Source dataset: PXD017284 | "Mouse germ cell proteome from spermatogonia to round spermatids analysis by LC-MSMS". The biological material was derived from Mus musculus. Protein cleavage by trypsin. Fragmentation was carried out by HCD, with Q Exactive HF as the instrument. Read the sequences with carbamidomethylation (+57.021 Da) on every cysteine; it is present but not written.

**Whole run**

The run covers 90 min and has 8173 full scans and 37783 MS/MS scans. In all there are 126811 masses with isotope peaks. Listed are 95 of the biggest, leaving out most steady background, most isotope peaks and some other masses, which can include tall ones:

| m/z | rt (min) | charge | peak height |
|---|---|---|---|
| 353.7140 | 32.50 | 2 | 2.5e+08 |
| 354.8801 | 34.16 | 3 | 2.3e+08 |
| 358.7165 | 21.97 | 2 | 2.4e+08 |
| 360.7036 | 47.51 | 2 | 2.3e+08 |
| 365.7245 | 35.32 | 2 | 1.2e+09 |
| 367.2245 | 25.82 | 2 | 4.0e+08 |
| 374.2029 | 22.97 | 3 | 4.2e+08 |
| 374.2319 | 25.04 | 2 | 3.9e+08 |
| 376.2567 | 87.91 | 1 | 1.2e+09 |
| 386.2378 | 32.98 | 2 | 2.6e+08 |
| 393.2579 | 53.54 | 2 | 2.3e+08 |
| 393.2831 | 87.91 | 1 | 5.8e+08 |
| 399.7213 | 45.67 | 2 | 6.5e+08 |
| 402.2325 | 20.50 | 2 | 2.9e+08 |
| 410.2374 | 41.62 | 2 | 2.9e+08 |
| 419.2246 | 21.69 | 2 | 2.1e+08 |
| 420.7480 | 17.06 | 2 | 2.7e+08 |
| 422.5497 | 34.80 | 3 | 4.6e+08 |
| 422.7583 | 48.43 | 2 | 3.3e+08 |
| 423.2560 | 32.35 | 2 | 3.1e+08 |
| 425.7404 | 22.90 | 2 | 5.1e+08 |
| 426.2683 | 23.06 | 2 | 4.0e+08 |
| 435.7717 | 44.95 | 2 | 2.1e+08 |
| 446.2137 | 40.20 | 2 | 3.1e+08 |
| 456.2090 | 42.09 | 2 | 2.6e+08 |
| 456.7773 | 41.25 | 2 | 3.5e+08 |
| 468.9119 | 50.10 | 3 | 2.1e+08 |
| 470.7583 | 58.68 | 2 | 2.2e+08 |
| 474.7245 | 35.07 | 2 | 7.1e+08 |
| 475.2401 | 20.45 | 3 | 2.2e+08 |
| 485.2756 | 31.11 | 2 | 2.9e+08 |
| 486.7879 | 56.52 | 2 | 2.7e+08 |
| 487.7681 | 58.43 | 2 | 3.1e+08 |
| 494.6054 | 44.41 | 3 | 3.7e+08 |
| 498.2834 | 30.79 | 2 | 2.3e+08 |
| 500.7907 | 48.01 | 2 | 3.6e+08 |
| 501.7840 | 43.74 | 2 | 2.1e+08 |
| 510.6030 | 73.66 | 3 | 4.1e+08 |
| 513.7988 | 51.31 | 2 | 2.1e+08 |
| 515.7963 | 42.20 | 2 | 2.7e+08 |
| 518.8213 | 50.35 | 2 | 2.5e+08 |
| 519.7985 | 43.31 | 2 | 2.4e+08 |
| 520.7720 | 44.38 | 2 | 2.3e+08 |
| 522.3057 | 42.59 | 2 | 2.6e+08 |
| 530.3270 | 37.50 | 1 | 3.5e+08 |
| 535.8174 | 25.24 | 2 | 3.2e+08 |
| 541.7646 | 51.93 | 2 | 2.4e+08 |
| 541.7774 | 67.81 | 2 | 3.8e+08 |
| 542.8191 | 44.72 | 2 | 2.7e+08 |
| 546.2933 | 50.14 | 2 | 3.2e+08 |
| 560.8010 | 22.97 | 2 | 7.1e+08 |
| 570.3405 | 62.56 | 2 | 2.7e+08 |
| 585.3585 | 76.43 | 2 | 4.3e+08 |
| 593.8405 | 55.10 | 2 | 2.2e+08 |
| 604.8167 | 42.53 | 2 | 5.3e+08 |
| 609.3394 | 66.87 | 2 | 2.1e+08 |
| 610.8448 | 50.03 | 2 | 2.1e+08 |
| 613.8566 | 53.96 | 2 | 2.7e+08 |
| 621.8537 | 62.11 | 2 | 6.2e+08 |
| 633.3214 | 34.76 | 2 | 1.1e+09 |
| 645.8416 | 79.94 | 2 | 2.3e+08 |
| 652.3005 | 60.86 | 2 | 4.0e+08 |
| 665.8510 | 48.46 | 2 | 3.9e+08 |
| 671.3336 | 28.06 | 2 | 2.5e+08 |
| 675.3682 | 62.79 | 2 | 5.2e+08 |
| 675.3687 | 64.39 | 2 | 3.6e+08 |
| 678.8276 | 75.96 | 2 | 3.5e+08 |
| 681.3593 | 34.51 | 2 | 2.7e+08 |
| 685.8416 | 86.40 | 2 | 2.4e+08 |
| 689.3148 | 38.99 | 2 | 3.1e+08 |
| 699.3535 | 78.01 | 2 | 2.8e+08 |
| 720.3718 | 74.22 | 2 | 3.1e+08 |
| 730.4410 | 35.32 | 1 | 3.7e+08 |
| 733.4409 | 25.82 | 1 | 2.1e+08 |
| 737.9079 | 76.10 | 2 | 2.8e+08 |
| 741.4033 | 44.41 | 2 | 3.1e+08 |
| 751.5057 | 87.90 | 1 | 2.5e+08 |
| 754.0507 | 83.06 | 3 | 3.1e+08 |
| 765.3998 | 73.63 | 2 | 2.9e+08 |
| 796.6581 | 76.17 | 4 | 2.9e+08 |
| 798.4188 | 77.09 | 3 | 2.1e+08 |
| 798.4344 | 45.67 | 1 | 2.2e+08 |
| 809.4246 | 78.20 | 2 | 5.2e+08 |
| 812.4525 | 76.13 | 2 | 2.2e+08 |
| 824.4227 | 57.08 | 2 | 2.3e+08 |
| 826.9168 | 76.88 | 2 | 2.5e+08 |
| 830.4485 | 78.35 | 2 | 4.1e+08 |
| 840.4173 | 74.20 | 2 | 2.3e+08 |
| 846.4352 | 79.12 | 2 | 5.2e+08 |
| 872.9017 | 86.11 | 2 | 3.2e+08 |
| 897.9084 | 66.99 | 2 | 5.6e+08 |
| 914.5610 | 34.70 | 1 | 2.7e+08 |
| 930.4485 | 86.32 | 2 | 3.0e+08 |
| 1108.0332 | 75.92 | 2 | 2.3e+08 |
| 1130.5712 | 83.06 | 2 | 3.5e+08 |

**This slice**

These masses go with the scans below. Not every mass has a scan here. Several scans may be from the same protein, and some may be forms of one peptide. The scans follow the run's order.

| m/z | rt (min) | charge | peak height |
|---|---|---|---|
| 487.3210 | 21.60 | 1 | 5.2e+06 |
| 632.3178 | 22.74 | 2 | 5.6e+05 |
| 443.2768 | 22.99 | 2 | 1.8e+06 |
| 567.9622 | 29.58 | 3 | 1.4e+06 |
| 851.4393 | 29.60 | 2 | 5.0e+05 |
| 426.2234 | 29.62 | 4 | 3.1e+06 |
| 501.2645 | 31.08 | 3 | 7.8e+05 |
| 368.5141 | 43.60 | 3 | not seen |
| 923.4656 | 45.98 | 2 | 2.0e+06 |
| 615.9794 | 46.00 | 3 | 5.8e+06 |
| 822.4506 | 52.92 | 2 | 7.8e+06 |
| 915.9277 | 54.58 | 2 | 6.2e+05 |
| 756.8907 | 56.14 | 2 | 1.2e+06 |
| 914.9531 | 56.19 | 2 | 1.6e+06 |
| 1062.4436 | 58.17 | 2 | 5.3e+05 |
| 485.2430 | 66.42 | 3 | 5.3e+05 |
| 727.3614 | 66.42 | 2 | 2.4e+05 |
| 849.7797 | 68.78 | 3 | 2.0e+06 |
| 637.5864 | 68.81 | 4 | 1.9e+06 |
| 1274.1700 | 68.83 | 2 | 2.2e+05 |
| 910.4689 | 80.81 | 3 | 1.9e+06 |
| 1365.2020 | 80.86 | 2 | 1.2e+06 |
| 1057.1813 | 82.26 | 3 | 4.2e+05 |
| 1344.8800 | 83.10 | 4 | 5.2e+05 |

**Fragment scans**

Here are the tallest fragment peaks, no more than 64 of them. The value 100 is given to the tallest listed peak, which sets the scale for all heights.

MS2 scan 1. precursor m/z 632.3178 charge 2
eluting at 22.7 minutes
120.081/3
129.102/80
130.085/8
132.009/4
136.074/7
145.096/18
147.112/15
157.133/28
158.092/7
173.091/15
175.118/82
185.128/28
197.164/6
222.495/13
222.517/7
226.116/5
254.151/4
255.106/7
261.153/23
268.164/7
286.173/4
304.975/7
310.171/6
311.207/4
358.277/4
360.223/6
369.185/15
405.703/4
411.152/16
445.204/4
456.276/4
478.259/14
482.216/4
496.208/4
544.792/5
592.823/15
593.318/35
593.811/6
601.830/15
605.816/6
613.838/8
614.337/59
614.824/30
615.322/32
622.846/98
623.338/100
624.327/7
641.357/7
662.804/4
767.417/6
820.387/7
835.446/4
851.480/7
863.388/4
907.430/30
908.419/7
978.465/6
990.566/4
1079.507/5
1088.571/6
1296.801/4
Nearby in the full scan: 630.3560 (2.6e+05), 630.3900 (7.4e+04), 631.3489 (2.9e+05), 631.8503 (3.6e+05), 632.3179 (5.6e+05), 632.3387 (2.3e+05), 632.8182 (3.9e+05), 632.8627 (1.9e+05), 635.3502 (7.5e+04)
Proposed sequence: LATASGNASMVNK - 99%
Protein: Coatomer subunit beta' (Copb2, O55029)
Peak assignments:
120.081/3 ?
129.102/80 y1-H2O
130.085/8 y1-NH3
132.009/4 ?
136.074/7 ?
145.096/18 ?
147.112/15 y1
157.133/28 a2
158.092/7 ?
173.091/15 ?
175.118/82 ?
185.128/28 b2
197.164/6 ?
222.495/13 ?
222.517/7 ?
226.116/5 ?
254.151/4 ?
255.106/7 ?
261.153/23 y2
268.164/7 b3-H2O
286.173/4 b3
304.975/7 ?
310.171/6 ?
311.207/4 ?
358.277/4 ?
360.223/6 y3
369.185/15 ?
405.703/4 ?
411.152/16 ?
445.204/4 y9-H2O^2+
456.276/4 ?
478.259/14 ?
482.216/4 ?
496.208/4 ?
544.792/5 ?
592.823/15 ?
593.318/35 ?
593.811/6 ?
601.830/15 ?
605.816/6 ?
613.838/8 ?
614.337/59 ?
614.824/30 ?
615.322/32 ?
622.846/98 ?
623.338/100 ?
624.327/7 ?
641.357/7 ?
662.804/4 ?
767.417/6 ?
820.387/7 y8
835.446/4 ?
851.480/7 ?
863.388/4 ?
907.430/30 y9
908.419/7 ?
978.465/6 y10
990.566/4 ?
1079.507/5 y11
1088.571/6 ?
1296.801/4 ?

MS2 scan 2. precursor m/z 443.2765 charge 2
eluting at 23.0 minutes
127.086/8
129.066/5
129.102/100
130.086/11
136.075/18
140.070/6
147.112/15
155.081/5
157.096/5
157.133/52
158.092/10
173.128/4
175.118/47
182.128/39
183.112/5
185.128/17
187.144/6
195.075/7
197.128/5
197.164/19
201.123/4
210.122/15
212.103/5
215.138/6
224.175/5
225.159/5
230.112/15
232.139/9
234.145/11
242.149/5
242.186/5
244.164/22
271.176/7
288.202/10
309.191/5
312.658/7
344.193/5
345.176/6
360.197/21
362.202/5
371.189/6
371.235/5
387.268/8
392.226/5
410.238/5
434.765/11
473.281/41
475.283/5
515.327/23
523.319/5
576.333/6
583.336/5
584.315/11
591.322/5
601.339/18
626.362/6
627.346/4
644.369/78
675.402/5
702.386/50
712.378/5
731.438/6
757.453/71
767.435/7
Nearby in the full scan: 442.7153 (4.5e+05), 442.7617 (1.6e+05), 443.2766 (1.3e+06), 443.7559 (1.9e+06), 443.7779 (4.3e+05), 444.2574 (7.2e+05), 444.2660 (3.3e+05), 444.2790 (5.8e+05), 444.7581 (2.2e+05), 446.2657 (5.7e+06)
Proposed sequence: KLEQVLR - 99%
Protein: Centrosomal protein of 44 kDa (Cep44, Q5HZK1)
Peak assignments:
127.086/8 ?
129.066/5 ?
129.102/100 ?
130.086/11 ?
136.075/18 ?
140.070/6 ?
147.112/15 ?
155.081/5 ?
157.096/5 ?
157.133/52 ?
158.092/10 y1-NH3
173.128/4 ?
175.118/47 y1
182.128/39 ?
183.112/5 ?
185.128/17 ?
187.144/6 ?
195.075/7 ?
197.128/5 ?
197.164/19 ?
201.123/4 ?
210.122/15 ?
212.103/5 ?
215.138/6 ?
224.175/5 b2-H2O
225.159/5 b2-NH3
230.112/15 ?
232.139/9 ?
234.145/11 ?
242.149/5 ?
242.186/5 b2
244.164/22 ?
271.176/7 y2-NH3
288.202/10 y2
309.191/5 ?
312.658/7 ?
344.193/5 ?
345.176/6 ?
360.197/21 ?
362.202/5 ?
371.189/6 int(LEQ)
371.235/5 ?
387.268/8 y3
392.226/5 ?
410.238/5 ?
434.765/11 precursor-NH3^2+
473.281/41 ?
475.283/5 ?
515.327/23 y4
523.319/5 ?
576.333/6 ?
583.336/5 ?
584.315/11 ?
591.322/5 ?
601.339/18 ?
626.362/6 y5-H2O
627.346/4 y5-NH3
644.369/78 y5
675.402/5 ?
702.386/50 ?
712.378/5 ?
731.438/6 ?
757.453/71 y6
767.435/7 ?

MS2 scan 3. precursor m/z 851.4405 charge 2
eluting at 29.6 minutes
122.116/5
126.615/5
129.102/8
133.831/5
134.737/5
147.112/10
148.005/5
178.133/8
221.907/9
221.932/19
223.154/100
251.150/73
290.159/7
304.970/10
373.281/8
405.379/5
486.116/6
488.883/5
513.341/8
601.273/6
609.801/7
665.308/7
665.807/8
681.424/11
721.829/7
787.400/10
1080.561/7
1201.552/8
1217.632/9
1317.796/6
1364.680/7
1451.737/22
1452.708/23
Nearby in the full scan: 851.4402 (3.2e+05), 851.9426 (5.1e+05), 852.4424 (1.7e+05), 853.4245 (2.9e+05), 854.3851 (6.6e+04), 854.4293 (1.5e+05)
Proposed sequence: HISFHQEQGHQLLK - 99%
Protein: Thiopurine S-methyltransferase (Tpmt, O55060)
Peak assignments:
122.116/5 ?
126.615/5 ?
129.102/8 y1-H2O
133.831/5 ?
134.737/5 ?
147.112/10 y1
148.005/5 ?
178.133/8 ?
221.907/9 ?
221.932/19 ?
223.154/100 a2
251.150/73 b2
290.159/7 ?
304.970/10 ?
373.281/8 y3
405.379/5 ?
486.116/6 ?
488.883/5 ?
513.341/8 ?
601.273/6 b10^2+
609.801/7 ?
665.308/7 b11^2+
665.807/8 b11^2+ M+1
681.424/11 ?
721.829/7 ?
787.400/10 ?
1080.561/7 y9
1201.552/8 b10
1217.632/9 y10
1317.796/6 ?
1364.680/7 y11
1451.737/22 y12
1452.708/23 ?

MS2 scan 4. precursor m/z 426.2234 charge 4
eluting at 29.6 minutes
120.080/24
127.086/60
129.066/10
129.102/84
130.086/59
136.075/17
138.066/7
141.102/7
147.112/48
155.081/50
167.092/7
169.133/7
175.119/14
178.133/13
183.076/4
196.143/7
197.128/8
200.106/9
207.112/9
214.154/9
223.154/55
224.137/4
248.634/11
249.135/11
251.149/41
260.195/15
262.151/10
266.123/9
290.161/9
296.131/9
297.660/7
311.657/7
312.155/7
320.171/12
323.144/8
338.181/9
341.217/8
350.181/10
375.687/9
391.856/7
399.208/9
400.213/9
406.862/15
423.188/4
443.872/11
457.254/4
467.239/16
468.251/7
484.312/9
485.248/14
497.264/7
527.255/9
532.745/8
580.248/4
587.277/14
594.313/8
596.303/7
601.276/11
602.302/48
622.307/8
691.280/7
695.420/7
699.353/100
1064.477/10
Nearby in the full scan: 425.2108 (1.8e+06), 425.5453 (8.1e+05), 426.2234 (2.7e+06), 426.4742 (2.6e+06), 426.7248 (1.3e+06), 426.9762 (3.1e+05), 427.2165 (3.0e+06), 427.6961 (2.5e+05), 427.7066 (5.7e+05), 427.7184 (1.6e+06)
The same neutral mass as scan 3, at another charge and at about the same time. Recurring here: that scan's b2, b10^2+ and y1.
Proposed sequence: HISFHQEQGHQLLK - 99%
Protein: Thiopurine S-methyltransferase (Tpmt, O55060)
Peak assignments:
120.080/24 imm. F
127.086/60 ?
129.066/10 ?
129.102/84 y1-H2O
130.086/59 y1-NH3
136.075/17 ?
138.066/7 ?
141.102/7 ?
147.112/48 y1
155.081/50 ?
167.092/7 ?
169.133/7 ?
175.119/14 ?
178.133/13 ?
183.076/4 ?
196.143/7 ?
197.128/8 ?
200.106/9 ?
207.112/9 ?
214.154/9 ?
223.154/55 a2
224.137/4 ?
248.634/11 ?
249.135/11 ?
251.149/41 b2
260.195/15 y2
262.151/10 ?
266.123/9 ?
290.161/9 ?
296.131/9 ?
297.660/7 ?
311.657/7 b5^2+
312.155/7 ?
320.171/12 b3-H2O
323.144/8 int(QGH)
338.181/9 b3
341.217/8 ?
350.181/10 ?
375.687/9 b6^2+
391.856/7 ?
399.208/9 ?
400.213/9 ?
406.862/15 ?
423.188/4 ?
443.872/11 b11^3+
457.254/4 a4
467.239/16 b4-H2O
468.251/7 y8-NH3^2+
484.312/9 y4-NH3
485.248/14 b4
497.264/7 ?
527.255/9 ?
532.745/8 b9^2+
580.248/4 ?
587.277/14 ?
594.313/8 a5
596.303/7 ?
601.276/11 b10^2+
602.302/48 ?
622.307/8 b5
691.280/7 ?
695.420/7 y6
699.353/100 ?
1064.477/10 b9

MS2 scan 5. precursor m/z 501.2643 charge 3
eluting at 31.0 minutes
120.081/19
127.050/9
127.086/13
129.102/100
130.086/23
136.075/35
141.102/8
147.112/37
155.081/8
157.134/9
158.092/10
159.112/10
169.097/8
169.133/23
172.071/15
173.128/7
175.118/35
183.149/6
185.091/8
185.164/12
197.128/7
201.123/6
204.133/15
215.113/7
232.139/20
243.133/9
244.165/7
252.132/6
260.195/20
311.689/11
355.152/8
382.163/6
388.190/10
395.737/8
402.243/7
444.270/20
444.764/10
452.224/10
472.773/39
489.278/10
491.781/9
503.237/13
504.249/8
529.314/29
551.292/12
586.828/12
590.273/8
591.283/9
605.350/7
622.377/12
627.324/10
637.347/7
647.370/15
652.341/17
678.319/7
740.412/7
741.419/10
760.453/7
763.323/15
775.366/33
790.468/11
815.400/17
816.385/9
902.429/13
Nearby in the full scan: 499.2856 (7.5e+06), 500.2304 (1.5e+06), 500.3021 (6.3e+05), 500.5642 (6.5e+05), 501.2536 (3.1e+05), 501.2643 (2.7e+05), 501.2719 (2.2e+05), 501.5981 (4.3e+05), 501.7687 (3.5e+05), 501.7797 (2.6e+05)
Proposed sequence: GGGGTDLGPPAPPRPR - 99%
Protein: 7SK snRNA methylphosphate capping enzyme (Mepce, Q8K3A9)
Peak assignments:
120.081/19 ?
127.050/9 ?
127.086/13 ?
129.102/100 ?
130.086/23 ?
136.075/35 ?
141.102/8 ?
147.112/37 ?
155.081/8 ?
157.134/9 ?
158.092/10 y1-NH3
159.112/10 ?
169.097/8 ?
169.133/23 ?
172.071/15 b3
173.128/7 ?
175.118/35 y1
183.149/6 ?
185.091/8 ?
185.164/12 ?
197.128/7 ?
201.123/6 ?
204.133/15 ?
215.113/7 ?
232.139/20 ?
243.133/9 ?
244.165/7 ?
252.132/6 int(GPP)
260.195/20 ?
311.689/11 y5^2+
355.152/8 ?
382.163/6 ?
388.190/10 ?
395.737/8 y7^2+
402.243/7 ?
444.270/20 ?
444.764/10 ?
452.224/10 ?
472.773/39 y9^2+
489.278/10 ?
491.781/9 ?
503.237/13 ?
504.249/8 ?
529.314/29 y10^2+
551.292/12 ?
586.828/12 y11^2+
590.273/8 ?
591.283/9 ?
605.350/7 y5-NH3
622.377/12 y5
627.324/10 ?
637.347/7 y12^2+
647.370/15 ?
652.341/17 ?
678.319/7 ?
740.412/7 ?
741.419/10 ?
760.453/7 ?
763.323/15 ?
775.366/33 ?
790.468/11 y7
815.400/17 ?
816.385/9 ?
902.429/13 ?

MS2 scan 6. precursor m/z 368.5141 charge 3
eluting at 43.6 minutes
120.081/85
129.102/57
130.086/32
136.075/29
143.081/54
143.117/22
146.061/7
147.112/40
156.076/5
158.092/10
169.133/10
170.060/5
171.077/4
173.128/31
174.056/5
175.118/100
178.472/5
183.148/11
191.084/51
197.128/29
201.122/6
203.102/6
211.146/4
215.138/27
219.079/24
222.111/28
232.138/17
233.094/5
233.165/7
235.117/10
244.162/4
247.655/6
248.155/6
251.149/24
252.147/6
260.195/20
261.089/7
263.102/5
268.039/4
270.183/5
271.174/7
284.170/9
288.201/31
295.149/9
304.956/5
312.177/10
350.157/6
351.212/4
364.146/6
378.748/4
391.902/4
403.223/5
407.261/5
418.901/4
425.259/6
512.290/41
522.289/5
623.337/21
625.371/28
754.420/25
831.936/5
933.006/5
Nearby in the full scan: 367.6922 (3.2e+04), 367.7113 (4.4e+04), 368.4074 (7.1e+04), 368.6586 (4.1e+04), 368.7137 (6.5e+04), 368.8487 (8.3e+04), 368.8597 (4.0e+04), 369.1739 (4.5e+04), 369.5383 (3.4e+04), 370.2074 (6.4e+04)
Proposed sequence: MSMEISIHR - 99%
Protein: Serine/threonine-protein kinase PLK1 (Plk1, Q07832)
Peak assignments:
120.081/85 ?
129.102/57 ?
130.086/32 ?
136.075/29 ?
143.081/54 ?
143.117/22 ?
146.061/7 ?
147.112/40 ?
156.076/5 ?
158.092/10 y1-NH3
169.133/10 ?
170.060/5 ?
171.077/4 ?
173.128/31 ?
174.056/5 ?
175.118/100 y1
178.472/5 ?
183.148/11 ?
191.084/51 a2
197.128/29 ?
201.122/6 ?
203.102/6 ?
211.146/4 ?
215.138/27 ?
219.079/24 b2
222.111/28 ?
232.138/17 ?
233.094/5 ?
233.165/7 ?
235.117/10 ?
244.162/4 ?
247.655/6 ?
248.155/6 ?
251.149/24 ?
252.147/6 ?
260.195/20 ?
261.089/7 ?
263.102/5 ?
268.039/4 ?
270.183/5 ?
271.174/7 ?
284.170/9 ?
288.201/31 ?
295.149/9 y2-NH3
304.956/5 ?
312.177/10 y2
350.157/6 ?
351.212/4 ?
364.146/6 ?
378.748/4 ?
391.902/4 ?
403.223/5 ?
407.261/5 ?
418.901/4 ?
425.259/6 y3
512.290/41 y4
522.289/5 ?
623.337/21 ?
625.371/28 y5
754.420/25 y6
831.936/5 ?
933.006/5 ?

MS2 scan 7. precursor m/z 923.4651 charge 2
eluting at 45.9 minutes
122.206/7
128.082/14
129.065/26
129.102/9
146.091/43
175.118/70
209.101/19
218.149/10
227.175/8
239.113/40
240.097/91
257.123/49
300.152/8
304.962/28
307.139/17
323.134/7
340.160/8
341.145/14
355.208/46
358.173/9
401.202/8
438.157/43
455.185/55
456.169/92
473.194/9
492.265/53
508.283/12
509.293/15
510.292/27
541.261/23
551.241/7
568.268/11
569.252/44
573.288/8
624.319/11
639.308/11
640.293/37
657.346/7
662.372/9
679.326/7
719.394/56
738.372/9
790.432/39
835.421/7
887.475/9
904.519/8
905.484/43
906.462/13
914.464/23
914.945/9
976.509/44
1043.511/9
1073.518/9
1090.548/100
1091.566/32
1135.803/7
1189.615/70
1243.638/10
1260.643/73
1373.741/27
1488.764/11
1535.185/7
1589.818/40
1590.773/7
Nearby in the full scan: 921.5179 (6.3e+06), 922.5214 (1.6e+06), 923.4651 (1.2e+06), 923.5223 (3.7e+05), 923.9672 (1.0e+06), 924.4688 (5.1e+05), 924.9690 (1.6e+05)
Proposed sequence: QQTDIAVNWAGGLHHAK - 99%
Protein: Histone deacetylase 1 (Hdac1, O09106)
Peak assignments:
122.206/7 ?
128.082/14 ?
129.065/26 int(AG)
129.102/9 y1-H2O
146.091/43 ?
175.118/70 ?
209.101/19 int(HA)
218.149/10 y2
227.175/8 ?
239.113/40 b2-H2O
240.097/91 b2-NH3
257.123/49 b2
300.152/8 int(DIA)
304.962/28 ?
307.139/17 ?
323.134/7 ?
340.160/8 b3-H2O
341.145/14 b3-NH3
355.208/46 y3
358.173/9 b3
401.202/8 int(TDIA)
438.157/43 ?
455.185/55 b4-H2O
456.169/92 b4-NH3
473.194/9 b4
492.265/53 y4
508.283/12 ?
509.293/15 ?
510.292/27 ?
541.261/23 ?
551.241/7 ?
568.268/11 b5-H2O
569.252/44 b5-NH3
573.288/8 ?
624.319/11 ?
639.308/11 b6-H2O
640.293/37 b6-NH3
657.346/7 ?
662.372/9 y6
679.326/7 ?
719.394/56 y7
738.372/9 b7-H2O
790.432/39 y8
835.421/7 ?
887.475/9 ?
904.519/8 ?
905.484/43 ?
906.462/13 ?
914.464/23 precursor-H2O^2+
914.945/9 precursor-NH3^2+
976.509/44 y9
1043.511/9 ?
1073.518/9 y10-NH3
1090.548/100 y10
1091.566/32 ?
1135.803/7 ?
1189.615/70 y11
1243.638/10 y12-NH3
1260.643/73 y12
1373.741/27 y13
1488.764/11 y14
1535.185/7 ?
1589.818/40 y15
1590.773/7 ?

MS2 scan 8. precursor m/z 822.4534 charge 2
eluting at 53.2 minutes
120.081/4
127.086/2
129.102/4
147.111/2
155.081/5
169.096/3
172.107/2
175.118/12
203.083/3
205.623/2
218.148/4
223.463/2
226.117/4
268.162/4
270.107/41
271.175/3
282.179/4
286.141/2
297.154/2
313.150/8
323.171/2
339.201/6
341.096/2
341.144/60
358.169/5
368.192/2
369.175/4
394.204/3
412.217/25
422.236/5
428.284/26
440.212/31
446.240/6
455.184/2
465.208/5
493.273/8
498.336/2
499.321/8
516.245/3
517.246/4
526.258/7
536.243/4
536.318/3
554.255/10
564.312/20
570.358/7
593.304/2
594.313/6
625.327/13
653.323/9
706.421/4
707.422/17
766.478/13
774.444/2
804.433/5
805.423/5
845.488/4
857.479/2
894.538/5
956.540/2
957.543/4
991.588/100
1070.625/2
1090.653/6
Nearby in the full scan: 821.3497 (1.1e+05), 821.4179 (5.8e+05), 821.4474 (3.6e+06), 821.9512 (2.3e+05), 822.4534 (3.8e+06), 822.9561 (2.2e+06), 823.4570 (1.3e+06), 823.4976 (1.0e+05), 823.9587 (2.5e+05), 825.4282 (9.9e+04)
Proposed sequence: GGVPGDAVPGAPVAAPLAK - 99%
Protein: Serine/threonine-protein kinase PLK1 (Plk1, Q07832)
Peak assignments:
120.081/4 ?
127.086/2 ?
129.102/4 y1-H2O
147.111/2 y1
155.081/5 ?
169.096/3 ?
172.107/2 ?
175.118/12 ?
203.083/3 ?
205.623/2 ?
218.148/4 y2
223.463/2 ?
226.117/4 int(PGA)
268.162/4 int(AVP)
270.107/41 int(PGD)
271.175/3 ?
282.179/4 int(APL)
286.141/2 ?
297.154/2 ?
313.150/8 ?
323.171/2 int(PGAP)
339.201/6 int(APVA)
341.096/2 ?
341.144/60 int(PGDA)
358.169/5 ?
368.192/2 b5
369.175/4 int(VPGD)
394.204/3 ?
412.217/25 ?
422.236/5 int(PGAPV)
428.284/26 y4
440.212/31 int(PGDAV)
446.240/6 ?
455.184/2 ?
465.208/5 b6-H2O
493.273/8 int(PGAPVA)
498.336/2 ?
499.321/8 y5
516.245/3 ?
517.246/4 ?
526.258/7 a7
536.243/4 b7-H2O
536.318/3 ?
554.255/10 b7
564.312/20 ?
570.358/7 y6
593.304/2 ?
594.313/6 ?
625.327/13 a8
653.323/9 b8
706.421/4 ?
707.422/17 ?
766.478/13 y8
774.444/2 ?
804.433/5 ?
805.423/5 ?
845.488/4 ?
857.479/2 ?
894.538/5 y10
956.540/2 ?
957.543/4 ?
991.588/100 y11
1070.625/2 ?
1090.653/6 y12

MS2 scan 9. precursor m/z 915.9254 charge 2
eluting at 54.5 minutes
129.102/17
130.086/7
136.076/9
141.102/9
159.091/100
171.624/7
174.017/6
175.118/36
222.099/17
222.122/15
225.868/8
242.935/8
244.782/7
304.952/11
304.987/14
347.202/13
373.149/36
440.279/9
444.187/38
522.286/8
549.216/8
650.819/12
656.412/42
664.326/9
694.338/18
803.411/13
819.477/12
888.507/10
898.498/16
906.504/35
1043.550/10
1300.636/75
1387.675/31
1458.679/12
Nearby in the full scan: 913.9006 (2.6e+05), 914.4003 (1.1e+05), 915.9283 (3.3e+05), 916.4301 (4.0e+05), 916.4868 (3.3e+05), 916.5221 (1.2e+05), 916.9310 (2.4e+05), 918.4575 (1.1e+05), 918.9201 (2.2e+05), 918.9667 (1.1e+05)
Proposed sequence: DAWASPCHSYPLVATR - 99%
Protein: Beta-2-syntrophin (Sntb2, Q61235)
Peak assignments:
129.102/17 ?
130.086/7 ?
136.076/9 imm. Y
141.102/9 ?
159.091/100 imm. W
171.624/7 ?
174.017/6 ?
175.118/36 y1
222.099/17 ?
222.122/15 ?
225.868/8 ?
242.935/8 ?
244.782/7 ?
304.952/11 ?
304.987/14 ?
347.202/13 y3
373.149/36 b3
440.279/9 ?
444.187/38 b4
522.286/8 y9^2+
549.216/8 ?
650.819/12 y11^2+
656.412/42 y6
664.326/9 ?
694.338/18 y12^2+
803.411/13 ?
819.477/12 y7
888.507/10 y8-H2O
898.498/16 ?
906.504/35 y8
1043.550/10 y9
1300.636/75 y11
1387.675/31 y12
1458.679/12 ?

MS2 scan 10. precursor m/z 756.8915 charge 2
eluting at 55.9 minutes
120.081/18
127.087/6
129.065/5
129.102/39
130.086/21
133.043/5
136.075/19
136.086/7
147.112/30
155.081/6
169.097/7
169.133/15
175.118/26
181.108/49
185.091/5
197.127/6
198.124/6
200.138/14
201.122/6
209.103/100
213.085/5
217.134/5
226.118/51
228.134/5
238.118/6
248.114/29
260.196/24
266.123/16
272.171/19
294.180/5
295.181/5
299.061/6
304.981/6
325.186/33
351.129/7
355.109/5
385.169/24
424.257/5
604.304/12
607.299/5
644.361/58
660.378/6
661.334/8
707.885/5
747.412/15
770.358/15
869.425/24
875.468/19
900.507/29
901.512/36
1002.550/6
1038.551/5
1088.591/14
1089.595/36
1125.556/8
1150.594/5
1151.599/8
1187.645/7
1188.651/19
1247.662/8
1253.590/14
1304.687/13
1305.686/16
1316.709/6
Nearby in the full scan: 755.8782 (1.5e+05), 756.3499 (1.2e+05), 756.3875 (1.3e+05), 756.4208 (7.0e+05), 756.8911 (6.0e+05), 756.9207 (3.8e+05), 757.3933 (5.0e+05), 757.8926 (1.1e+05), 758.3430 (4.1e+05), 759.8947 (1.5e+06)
Proposed sequence: HAGPPFYVPSAELK - 99%
Protein: Thiopurine S-methyltransferase (Tpmt, O55060)
Peak assignments:
120.081/18 imm. F
127.087/6 int(GP-CO)
129.065/5 int(AG)
129.102/39 y1-H2O
130.086/21 y1-NH3
133.043/5 ?
136.075/19 imm. Y
136.086/7 ?
147.112/30 y1
155.081/6 int(GP)
169.097/7 ?
169.133/15 ?
175.118/26 ?
181.108/49 a2
185.091/5 int(PS)
197.127/6 ?
198.124/6 ?
200.138/14 ?
201.122/6 ?
209.103/100 b2
213.085/5 ?
217.134/5 ?
226.118/51 int(AGP)
228.134/5 ?
238.118/6 ?
248.114/29 b3-H2O
260.196/24 y2
266.123/16 b3
272.171/19 ?
294.180/5 ?
295.181/5 ?
299.061/6 ?
304.981/6 ?
325.186/33 ?
351.129/7 ?
355.109/5 ?
385.169/24 int(PSAE)
424.257/5 ?
604.304/12 ?
607.299/5 b6
644.361/58 y6
660.378/6 ?
661.334/8 ?
707.885/5 ?
747.412/15 ?
770.358/15 b7
869.425/24 b8
875.468/19 ?
900.507/29 ?
901.512/36 ?
1002.550/6 ?
1038.551/5 ?
1088.591/14 ?
1089.595/36 ?
1125.556/8 ?
1150.594/5 ?
1151.599/8 ?
1187.645/7 ?
1188.651/19 ?
1247.662/8 y11
1253.590/14 b12
1304.687/13 y12
1305.686/16 y12 M+1
1316.709/6 ?
Further peaks fit a co-eluting peptide: VPQVSTPTLVEVSR/2 at m/z 756.42, with y1 175.118, b2 197.127, b3 325.186, b4 424.257, y8 900.507, y10 1088.591

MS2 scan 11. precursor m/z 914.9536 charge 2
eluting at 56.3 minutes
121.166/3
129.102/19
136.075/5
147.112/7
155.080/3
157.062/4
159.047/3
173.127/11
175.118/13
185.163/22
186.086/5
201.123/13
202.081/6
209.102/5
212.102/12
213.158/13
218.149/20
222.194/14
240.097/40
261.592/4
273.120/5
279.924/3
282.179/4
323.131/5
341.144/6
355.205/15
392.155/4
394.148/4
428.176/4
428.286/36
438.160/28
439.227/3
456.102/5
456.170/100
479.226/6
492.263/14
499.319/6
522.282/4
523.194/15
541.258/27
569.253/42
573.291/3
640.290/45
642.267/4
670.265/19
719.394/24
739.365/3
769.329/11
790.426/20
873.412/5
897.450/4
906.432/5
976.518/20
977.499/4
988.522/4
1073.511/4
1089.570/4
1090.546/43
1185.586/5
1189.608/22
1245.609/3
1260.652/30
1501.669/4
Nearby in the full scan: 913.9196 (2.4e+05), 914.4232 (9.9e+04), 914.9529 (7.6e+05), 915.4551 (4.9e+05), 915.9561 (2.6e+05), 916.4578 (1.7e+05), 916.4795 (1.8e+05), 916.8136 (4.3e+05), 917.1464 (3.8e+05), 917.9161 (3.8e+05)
Against scan 7, the neutral mass is about 17.02 Da lighter. Recurring here: scan 7's y3, y4, y7, y8, y9, y10, y11 and y12. Shifted by that mass: that scan's b2 to 240.097, b3 to 341.144, b4 to 456.170.
Proposed sequence: [Gln->pyro-Glu]-QQTDIAVNWAGGLHHAK - 99%
Protein: Histone deacetylase 1 (Hdac1, O09106)
Peak assignments:
121.166/3 ?
129.102/19 y1-H2O
136.075/5 ?
147.112/7 y1
155.080/3 ?
157.062/4 ?
159.047/3 ?
173.127/11 ?
175.118/13 ?
185.163/22 ?
186.086/5 int(AGG)
201.123/13 y2-NH3
202.081/6 ?
209.102/5 int(HA)
212.102/12 a2
213.158/13 ?
218.149/20 y2
222.194/14 ?
240.097/40 b2
261.592/4 ?
273.120/5 ?
279.924/3 ?
282.179/4 ?
323.131/5 b3-H2O
341.144/6 b3
355.205/15 y3
392.155/4 ?
394.148/4 ?
428.176/4 a4
428.286/36 ?
438.160/28 b4-H2O
439.227/3 ?
456.102/5 ?
456.170/100 b4
479.226/6 ?
492.263/14 y4
499.319/6 ?
522.282/4 ?
523.194/15 ?
541.258/27 a5
569.253/42 b5
573.291/3 ?
640.290/45 b6
642.267/4 ?
670.265/19 ?
719.394/24 y7
739.365/3 b7
769.329/11 ?
790.426/20 y8
873.412/5 ?
897.450/4 ?
906.432/5 precursor-NH3^2+
976.518/20 y9
977.499/4 ?
988.522/4 ?
1073.511/4 y10-NH3
1089.570/4 ?
1090.546/43 y10
1185.586/5 ?
1189.608/22 y11
1245.609/3 ?
1260.652/30 y12
1501.669/4 ?

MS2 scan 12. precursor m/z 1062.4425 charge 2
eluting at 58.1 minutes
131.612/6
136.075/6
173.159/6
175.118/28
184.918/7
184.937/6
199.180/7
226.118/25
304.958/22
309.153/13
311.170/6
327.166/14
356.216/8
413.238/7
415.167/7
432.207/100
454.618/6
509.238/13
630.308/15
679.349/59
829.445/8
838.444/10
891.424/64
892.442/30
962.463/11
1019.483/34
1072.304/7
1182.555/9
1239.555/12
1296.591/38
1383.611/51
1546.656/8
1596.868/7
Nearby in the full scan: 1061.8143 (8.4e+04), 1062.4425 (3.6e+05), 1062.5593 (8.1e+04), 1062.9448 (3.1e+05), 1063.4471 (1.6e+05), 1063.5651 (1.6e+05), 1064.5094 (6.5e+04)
Proposed sequence: MGMGNSYSGGYGAPDGLGGYGR - 90%
Protein: Heterogeneous nuclear ribonucleoprotein H3 (Hnrnph3, D3Z3N4)
Peak assignments:
131.612/6 ?
136.075/6 imm. Y
173.159/6 ?
175.118/28 y1
184.918/7 ?
184.937/6 ?
199.180/7 ?
226.118/25 int(GAP)
304.958/22 ?
309.153/13 ?
311.170/6 ?
327.166/14 ?
356.216/8 ?
413.238/7 ?
415.167/7 ?
432.207/100 ?
454.618/6 ?
509.238/13 y5
630.308/15 ?
679.349/59 y7
829.445/8 ?
838.444/10 ?
891.424/64 y9
892.442/30 ?
962.463/11 y10
1019.483/34 y11
1072.304/7 ?
1182.555/9 y12
1239.555/12 y13
1296.591/38 y14
1383.611/51 y15
1546.656/8 y16
1596.868/7 ?

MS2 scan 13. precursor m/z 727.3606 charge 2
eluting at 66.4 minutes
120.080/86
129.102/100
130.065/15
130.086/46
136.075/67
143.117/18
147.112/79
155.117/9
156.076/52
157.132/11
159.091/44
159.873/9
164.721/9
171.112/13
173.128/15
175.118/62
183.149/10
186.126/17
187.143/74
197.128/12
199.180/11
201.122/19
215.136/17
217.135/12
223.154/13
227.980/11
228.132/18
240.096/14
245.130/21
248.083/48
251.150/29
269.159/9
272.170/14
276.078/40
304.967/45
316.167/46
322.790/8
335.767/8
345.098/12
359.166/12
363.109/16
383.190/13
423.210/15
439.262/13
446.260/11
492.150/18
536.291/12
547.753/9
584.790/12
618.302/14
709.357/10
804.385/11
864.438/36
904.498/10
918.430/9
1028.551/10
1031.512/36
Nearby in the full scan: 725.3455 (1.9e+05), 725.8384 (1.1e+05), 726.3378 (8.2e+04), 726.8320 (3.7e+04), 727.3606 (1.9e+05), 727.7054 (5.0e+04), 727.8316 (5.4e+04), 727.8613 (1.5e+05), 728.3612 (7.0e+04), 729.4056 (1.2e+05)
Proposed sequence: WVHLNWGDEGLK - 99%
Protein: 7SK snRNA methylphosphate capping enzyme (Mepce, Q8K3A9)
Peak assignments:
120.080/86 ?
129.102/100 y1-H2O
130.065/15 ?
130.086/46 y1-NH3
136.075/67 ?
143.117/18 ?
147.112/79 y1
155.117/9 ?
156.076/52 ?
157.132/11 ?
159.091/44 imm. W
159.873/9 ?
164.721/9 ?
171.112/13 ?
173.128/15 ?
175.118/62 ?
183.149/10 ?
186.126/17 ?
187.143/74 ?
197.128/12 ?
199.180/11 ?
201.122/19 ?
215.136/17 ?
217.135/12 ?
223.154/13 ?
227.980/11 ?
228.132/18 ?
240.096/14 ?
245.130/21 ?
248.083/48 ?
251.150/29 ?
269.159/9 ?
272.170/14 ?
276.078/40 ?
304.967/45 ?
316.167/46 ?
322.790/8 ?
335.767/8 ?
345.098/12 ?
359.166/12 ?
363.109/16 ?
383.190/13 ?
423.210/15 b3
439.262/13 ?
446.260/11 y4
492.150/18 ?
536.291/12 b4
547.753/9 ?
584.790/12 y10^2+
618.302/14 y6
709.357/10 ?
804.385/11 y7
864.438/36 ?
904.498/10 ?
918.430/9 y8
1028.551/10 ?
1031.512/36 y9

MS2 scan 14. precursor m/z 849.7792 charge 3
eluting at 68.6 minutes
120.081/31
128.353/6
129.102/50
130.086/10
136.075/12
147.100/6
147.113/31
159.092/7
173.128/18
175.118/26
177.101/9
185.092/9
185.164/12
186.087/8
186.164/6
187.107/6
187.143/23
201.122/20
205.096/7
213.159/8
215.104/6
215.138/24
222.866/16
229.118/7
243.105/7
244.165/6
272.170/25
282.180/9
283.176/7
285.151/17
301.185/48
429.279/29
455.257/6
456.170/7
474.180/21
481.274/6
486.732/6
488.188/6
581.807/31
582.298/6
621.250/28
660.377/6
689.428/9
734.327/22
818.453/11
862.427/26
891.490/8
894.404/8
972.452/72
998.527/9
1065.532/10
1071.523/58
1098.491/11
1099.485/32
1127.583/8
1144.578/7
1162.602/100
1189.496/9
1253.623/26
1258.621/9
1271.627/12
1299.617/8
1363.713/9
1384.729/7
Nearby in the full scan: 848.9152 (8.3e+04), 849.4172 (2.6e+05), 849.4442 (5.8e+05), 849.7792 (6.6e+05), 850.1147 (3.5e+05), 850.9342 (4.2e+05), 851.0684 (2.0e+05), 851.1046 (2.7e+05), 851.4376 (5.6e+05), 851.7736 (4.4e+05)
Proposed sequence: KAELNSDVDVISLPSSSDFIKPGK as its M+1 isotope - 90%
Protein: Mast cell protease 2 (Mcpt2, P15119)
Peak assignments:
120.081/31 imm. F
128.353/6 ?
129.102/50 y1-H2O
130.086/10 y1-NH3
136.075/12 ?
147.100/6 ?
147.113/31 y1
159.092/7 ?
173.128/18 int(IS-CO)
175.118/26 ?
177.101/9 ?
185.092/9 int(PS)
185.164/12 int(VI-CO)
186.087/8 ?
186.164/6 ?
187.107/6 y2-NH3
187.143/23 ?
201.122/20 int(IS)
205.096/7 ?
213.159/8 int(VI)
215.104/6 ?
215.138/24 ?
222.866/16 ?
229.118/7 ?
243.105/7 ?
244.165/6 ?
272.170/25 ?
282.180/9 ?
283.176/7 y3-H2O
285.151/17 ?
301.185/48 y3
429.279/29 y4
455.257/6 ?
456.170/7 ?
474.180/21 int(PSSSD)
481.274/6 ?
486.732/6 b9^2+
488.188/6 ?
581.807/31 y11^2+
582.298/6 ?
621.250/28 int(PSSSDF)
660.377/6 ?
689.428/9 y6
734.327/22 ?
818.453/11 ?
862.427/26 ?
891.490/8 y8
894.404/8 ?
972.452/72 b9
998.527/9 ?
1065.532/10 y10
1071.523/58 b10
1098.491/11 ?
1099.485/32 ?
1127.583/8 ?
1144.578/7 y11-H2O
1162.602/100 y11
1189.496/9 ?
1253.623/26 b12-H2O
1258.621/9 ?
1271.627/12 b12
1299.617/8 ?
1363.713/9 ?
1384.729/7 b13

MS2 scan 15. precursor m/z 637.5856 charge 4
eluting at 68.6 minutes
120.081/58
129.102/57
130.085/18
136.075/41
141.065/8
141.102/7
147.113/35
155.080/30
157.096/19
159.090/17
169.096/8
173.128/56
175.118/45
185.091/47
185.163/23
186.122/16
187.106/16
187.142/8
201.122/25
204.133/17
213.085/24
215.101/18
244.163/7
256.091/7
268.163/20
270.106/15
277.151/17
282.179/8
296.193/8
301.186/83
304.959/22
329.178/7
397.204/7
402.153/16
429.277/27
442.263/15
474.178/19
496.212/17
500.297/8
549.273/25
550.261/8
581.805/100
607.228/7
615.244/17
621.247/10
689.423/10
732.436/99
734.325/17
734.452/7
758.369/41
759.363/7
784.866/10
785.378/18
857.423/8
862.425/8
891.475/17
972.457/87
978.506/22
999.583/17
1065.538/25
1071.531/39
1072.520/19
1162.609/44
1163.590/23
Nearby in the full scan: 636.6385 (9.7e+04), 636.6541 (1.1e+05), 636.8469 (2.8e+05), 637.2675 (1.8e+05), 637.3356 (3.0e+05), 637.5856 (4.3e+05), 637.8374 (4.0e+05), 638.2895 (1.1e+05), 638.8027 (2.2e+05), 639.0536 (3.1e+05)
Proposed sequence: KAELNSDVDVISLPSSSDFIKPGK as its M+1 isotope - 99%
Protein: Mast cell protease 2 (Mcpt2, P15119)
Peak assignments:
120.081/58 imm. F
129.102/57 y1-H2O
130.085/18 y1-NH3
136.075/41 ?
141.065/8 ?
141.102/7 ?
147.113/35 y1
155.080/30 int(PG)
157.096/19 int(PS-CO)
159.090/17 ?
169.096/8 ?
173.128/56 int(IS-CO)
175.118/45 ?
185.091/47 int(PS)
185.163/23 ?
186.122/16 y2-H2O
187.106/16 y2-NH3
187.142/8 ?
201.122/25 int(IS)
204.133/17 y2
213.085/24 ?
215.101/18 int(DV)
244.163/7 ?
256.091/7 ?
268.163/20 ?
270.106/15 ?
277.151/17 ?
282.179/8 ?
296.193/8 ?
301.186/83 y3
304.959/22 ?
329.178/7 b3
397.204/7 ?
402.153/16 ?
429.277/27 y4
442.263/15 b4
474.178/19 int(PSSSD)
496.212/17 ?
500.297/8 ?
549.273/25 ?
550.261/8 ?
581.805/100 y11^2+
607.228/7 ?
615.244/17 ?
621.247/10 int(PSSSDF)
689.423/10 y6
732.436/99 ?
734.325/17 ?
734.452/7 ?
758.369/41 b7
759.363/7 ?
784.866/10 ?
785.378/18 ?
857.423/8 b8
862.425/8 ?
891.475/17 y8
972.457/87 b9
978.506/22 y9
999.583/17 ?
1065.538/25 y10
1071.531/39 b10
1072.520/19 ?
1162.609/44 y11
1163.590/23 b22-NH3^2+

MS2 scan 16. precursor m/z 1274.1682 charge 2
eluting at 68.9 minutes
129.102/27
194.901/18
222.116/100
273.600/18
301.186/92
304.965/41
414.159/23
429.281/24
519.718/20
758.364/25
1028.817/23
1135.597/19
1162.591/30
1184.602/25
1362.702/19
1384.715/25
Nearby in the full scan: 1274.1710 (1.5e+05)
Proposed sequence: KAELNSDVDVISLPSSSDFIKPGK as its M+1 isotope - 60% or other - 40%
Protein: Mast cell protease 2 (Mcpt2, P15119), if the peptide is right
Peak assignments:
129.102/27 y1-H2O
194.901/18 ?
222.116/100 ?
273.600/18 ?
301.186/92 y3
304.965/41 ?
414.159/23 ?
429.281/24 y4
519.718/20 ?
758.364/25 b7
1028.817/23 ?
1135.597/19 ?
1162.591/30 y11
1184.602/25 b11
1362.702/19 y13
1384.715/25 b13

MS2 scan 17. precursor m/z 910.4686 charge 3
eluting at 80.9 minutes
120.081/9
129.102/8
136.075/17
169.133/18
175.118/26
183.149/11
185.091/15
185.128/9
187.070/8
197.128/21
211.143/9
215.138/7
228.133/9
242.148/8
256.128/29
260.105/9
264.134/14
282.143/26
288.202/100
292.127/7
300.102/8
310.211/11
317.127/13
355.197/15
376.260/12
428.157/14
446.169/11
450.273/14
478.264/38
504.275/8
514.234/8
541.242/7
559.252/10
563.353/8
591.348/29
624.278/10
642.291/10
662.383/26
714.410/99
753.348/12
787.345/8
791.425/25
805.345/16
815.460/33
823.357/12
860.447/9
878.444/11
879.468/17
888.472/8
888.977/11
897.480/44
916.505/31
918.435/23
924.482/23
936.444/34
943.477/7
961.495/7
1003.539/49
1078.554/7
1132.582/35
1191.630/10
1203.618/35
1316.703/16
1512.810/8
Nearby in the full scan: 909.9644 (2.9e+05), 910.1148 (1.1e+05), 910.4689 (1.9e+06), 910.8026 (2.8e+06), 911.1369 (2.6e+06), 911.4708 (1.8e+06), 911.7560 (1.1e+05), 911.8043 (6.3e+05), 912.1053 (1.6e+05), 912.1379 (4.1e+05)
Proposed sequence: EGMQLTYLPPSPVLAESTTPITDIR - 99%
Protein: Nardilysin (Nrdc, Q8BHG1)
Peak assignments:
120.081/9 ?
129.102/8 ?
136.075/17 imm. Y
169.133/18 int(PV-CO)
175.118/26 y1
183.149/11 int(LP-CO)
185.091/15 int(PS)
185.128/9 int(LA)
187.070/8 b2
197.128/21 int(PV)
211.143/9 int(LP)
215.138/7 int(LT)
228.133/9 ?
242.148/8 int(QL)
256.128/29 ?
260.105/9 int(MQ)
264.134/14 int(PPS-H2O)
282.143/26 int(PPS)
288.202/100 y2
292.127/7 ?
300.102/8 b3-H2O
310.211/11 int(PVL)
317.127/13 int(GMQ)
355.197/15 ?
376.260/12 ?
428.157/14 b4-H2O
446.169/11 b4
450.273/14 ?
478.264/38 int(PPSPV)
504.275/8 y4
514.234/8 ?
541.242/7 b5-H2O
559.252/10 b5
563.353/8 ?
591.348/29 int(PPSPVL)
624.278/10 ?
642.291/10 b6-H2O
662.383/26 ?
714.410/99 y6
753.348/12 ?
787.345/8 ?
791.425/25 y15-H2O^2+
805.345/16 b7-H2O
815.460/33 y7
823.357/12 b7
860.447/9 ?
878.444/11 ?
879.468/17 ?
888.472/8 y17-H2O^2+
888.977/11 y17-NH3^2+
897.480/44 y17^2+
916.505/31 y8
918.435/23 b8-H2O
924.482/23 ?
936.444/34 b8
943.477/7 ?
961.495/7 ?
1003.539/49 y9
1078.554/7 ?
1132.582/35 y10
1191.630/10 ?
1203.618/35 y11
1316.703/16 y12
1512.810/8 y14

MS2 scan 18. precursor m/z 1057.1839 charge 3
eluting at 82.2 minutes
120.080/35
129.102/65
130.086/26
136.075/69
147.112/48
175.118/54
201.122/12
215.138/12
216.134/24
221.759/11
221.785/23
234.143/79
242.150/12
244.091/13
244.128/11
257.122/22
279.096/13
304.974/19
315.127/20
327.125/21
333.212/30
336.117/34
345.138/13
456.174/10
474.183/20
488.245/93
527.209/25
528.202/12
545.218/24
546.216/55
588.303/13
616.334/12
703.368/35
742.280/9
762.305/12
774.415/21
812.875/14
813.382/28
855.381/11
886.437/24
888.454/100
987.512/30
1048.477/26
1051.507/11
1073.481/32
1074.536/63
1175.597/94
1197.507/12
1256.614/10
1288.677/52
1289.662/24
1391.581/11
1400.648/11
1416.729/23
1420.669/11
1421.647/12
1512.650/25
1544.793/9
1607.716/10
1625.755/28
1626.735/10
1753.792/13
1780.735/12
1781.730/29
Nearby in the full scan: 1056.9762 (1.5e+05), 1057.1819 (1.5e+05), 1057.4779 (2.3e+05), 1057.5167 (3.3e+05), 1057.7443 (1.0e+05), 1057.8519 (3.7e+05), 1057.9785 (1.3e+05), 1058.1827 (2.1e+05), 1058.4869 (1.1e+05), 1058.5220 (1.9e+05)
Proposed sequence: ETNEAIECHLSDLLQQLTSVNASKPSER - 99%
Protein: Serine/threonine-protein kinase PLK1 (Plk1, Q07832)
Peak assignments:
120.080/35 ?
129.102/65 ?
130.086/26 ?
136.075/69 ?
147.112/48 ?
175.118/54 y1
201.122/12 int(LS)
215.138/12 int(LT)
216.134/24 int(SK)
221.759/11 ?
221.785/23 ?
234.143/79 ?
242.150/12 int(LQ)
244.091/13 int(NE)
244.128/11 ?
257.122/22 int(QQ)
279.096/13 ?
304.974/19 ?
315.127/20 int(NEA)
327.125/21 b3-H2O
333.212/30 ?
336.117/34 ?
345.138/13 b3
456.174/10 b4-H2O
474.183/20 b4
488.245/93 y4
527.209/25 b5-H2O
528.202/12 b5-NH3
545.218/24 b5
546.216/55 ?
588.303/13 y11^2+
616.334/12 y5
703.368/35 y6
742.280/9 ?
762.305/12 ?
774.415/21 y7
812.875/14 ?
813.382/28 b14^2+
855.381/11 ?
886.437/24 ?
888.454/100 y8
987.512/30 y9
1048.477/26 b18^2+
1051.507/11 precursor-NH3^3+
1073.481/32 ?
1074.536/63 y10
1175.597/94 y11
1197.507/12 b10
1256.614/10 y22^2+
1288.677/52 y12
1289.662/24 ?
1391.581/11 ?
1400.648/11 ?
1416.729/23 y13
1420.669/11 ?
1421.647/12 ?
1512.650/25 b13
1544.793/9 y14
1607.716/10 b14-H2O
1625.755/28 b14
1626.735/10 ?
1753.792/13 b15
1780.735/12 ?
1781.730/29 ?

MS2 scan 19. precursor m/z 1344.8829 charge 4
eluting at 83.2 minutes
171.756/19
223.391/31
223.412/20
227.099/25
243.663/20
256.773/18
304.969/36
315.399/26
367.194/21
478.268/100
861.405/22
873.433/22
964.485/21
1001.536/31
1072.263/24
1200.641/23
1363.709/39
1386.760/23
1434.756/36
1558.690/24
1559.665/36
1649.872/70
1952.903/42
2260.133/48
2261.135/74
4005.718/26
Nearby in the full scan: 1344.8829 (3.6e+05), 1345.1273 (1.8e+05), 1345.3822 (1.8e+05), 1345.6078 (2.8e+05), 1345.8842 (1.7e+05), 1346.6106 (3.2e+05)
Proposed sequence: unassigned

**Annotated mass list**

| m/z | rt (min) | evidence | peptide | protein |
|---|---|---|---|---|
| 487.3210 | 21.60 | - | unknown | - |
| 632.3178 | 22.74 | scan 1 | LATASGNASMVNK | Copb2 |
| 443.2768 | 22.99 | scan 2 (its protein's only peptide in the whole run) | KLEQVLR | Cep44 (rests on one peptide) |
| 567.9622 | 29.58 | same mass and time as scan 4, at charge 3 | HISFHQEQGHQLLK | Tpmt |
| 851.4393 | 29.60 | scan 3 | HISFHQEQGHQLLK | Tpmt |
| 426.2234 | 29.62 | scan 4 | HISFHQEQGHQLLK | Tpmt |
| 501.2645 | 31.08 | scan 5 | GGGGTDLGPPAPPRPR | Mepce |
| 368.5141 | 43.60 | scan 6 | MSMEISIHR | Plk1 |
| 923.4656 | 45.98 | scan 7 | QQTDIAVNWAGGLHHAK | Hdac1 |
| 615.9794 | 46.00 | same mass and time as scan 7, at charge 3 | QQTDIAVNWAGGLHHAK | Hdac1 |
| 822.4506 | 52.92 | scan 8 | GGVPGDAVPGAPVAAPLAK | Plk1 |
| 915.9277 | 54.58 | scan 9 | DAWASPCHSYPLVATR | Sntb2 |
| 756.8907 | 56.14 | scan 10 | HAGPPFYVPSAELK | Tpmt |
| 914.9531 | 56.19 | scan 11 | [Gln->pyro-Glu]-QQTDIAVNWAGGLHHAK | Hdac1 |
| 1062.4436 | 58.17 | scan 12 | MGMGNSYSGGYGAPDGLGGYGR | Hnrnph3 |
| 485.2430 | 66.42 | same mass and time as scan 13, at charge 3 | WVHLNWGDEGLK | Mepce |
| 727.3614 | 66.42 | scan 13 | WVHLNWGDEGLK | Mepce |
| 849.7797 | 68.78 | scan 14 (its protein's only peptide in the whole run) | KAELNSDVDVISLPSSSDFIKPGK as its M+1 isotope | Mcpt2 (rests on one peptide) |
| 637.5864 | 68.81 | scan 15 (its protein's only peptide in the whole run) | KAELNSDVDVISLPSSSDFIKPGK as its M+1 isotope | Mcpt2 (rests on one peptide) |
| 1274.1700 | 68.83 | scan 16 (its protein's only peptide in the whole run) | KAELNSDVDVISLPSSSDFIKPGK as its M+1 isotope (uncertain) | Mcpt2, if the peptide is right (rests on one peptide) |
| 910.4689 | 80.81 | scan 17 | EGMQLTYLPPSPVLAESTTPITDIR | Nrdc |
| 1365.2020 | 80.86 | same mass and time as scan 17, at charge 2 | EGMQLTYLPPSPVLAESTTPITDIR | Nrdc |
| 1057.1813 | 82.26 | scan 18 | ETNEAIECHLSDLLQQLTSVNASKPSER | Plk1 |
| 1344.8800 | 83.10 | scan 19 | unknown | - |

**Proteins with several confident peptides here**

- Scans 3, 4 and 10: 2 peptides of Thiopurine S-methyltransferase (Tpmt, O55060). These scans cover residues 32-45 and 187-200 of its 240 residues.
- Scans 5 and 13: 2 peptides of 7SK snRNA methylphosphate capping enzyme (Mepce, Q8K3A9). These scans cover residues 92-107 and 563-574 of its 666 residues.
- Scans 6, 8 and 18: 3 peptides of Serine/threonine-protein kinase PLK1 (Plk1, Q07832). These scans cover residues 20-38, 98-106 and 365-392 of its 603 residues.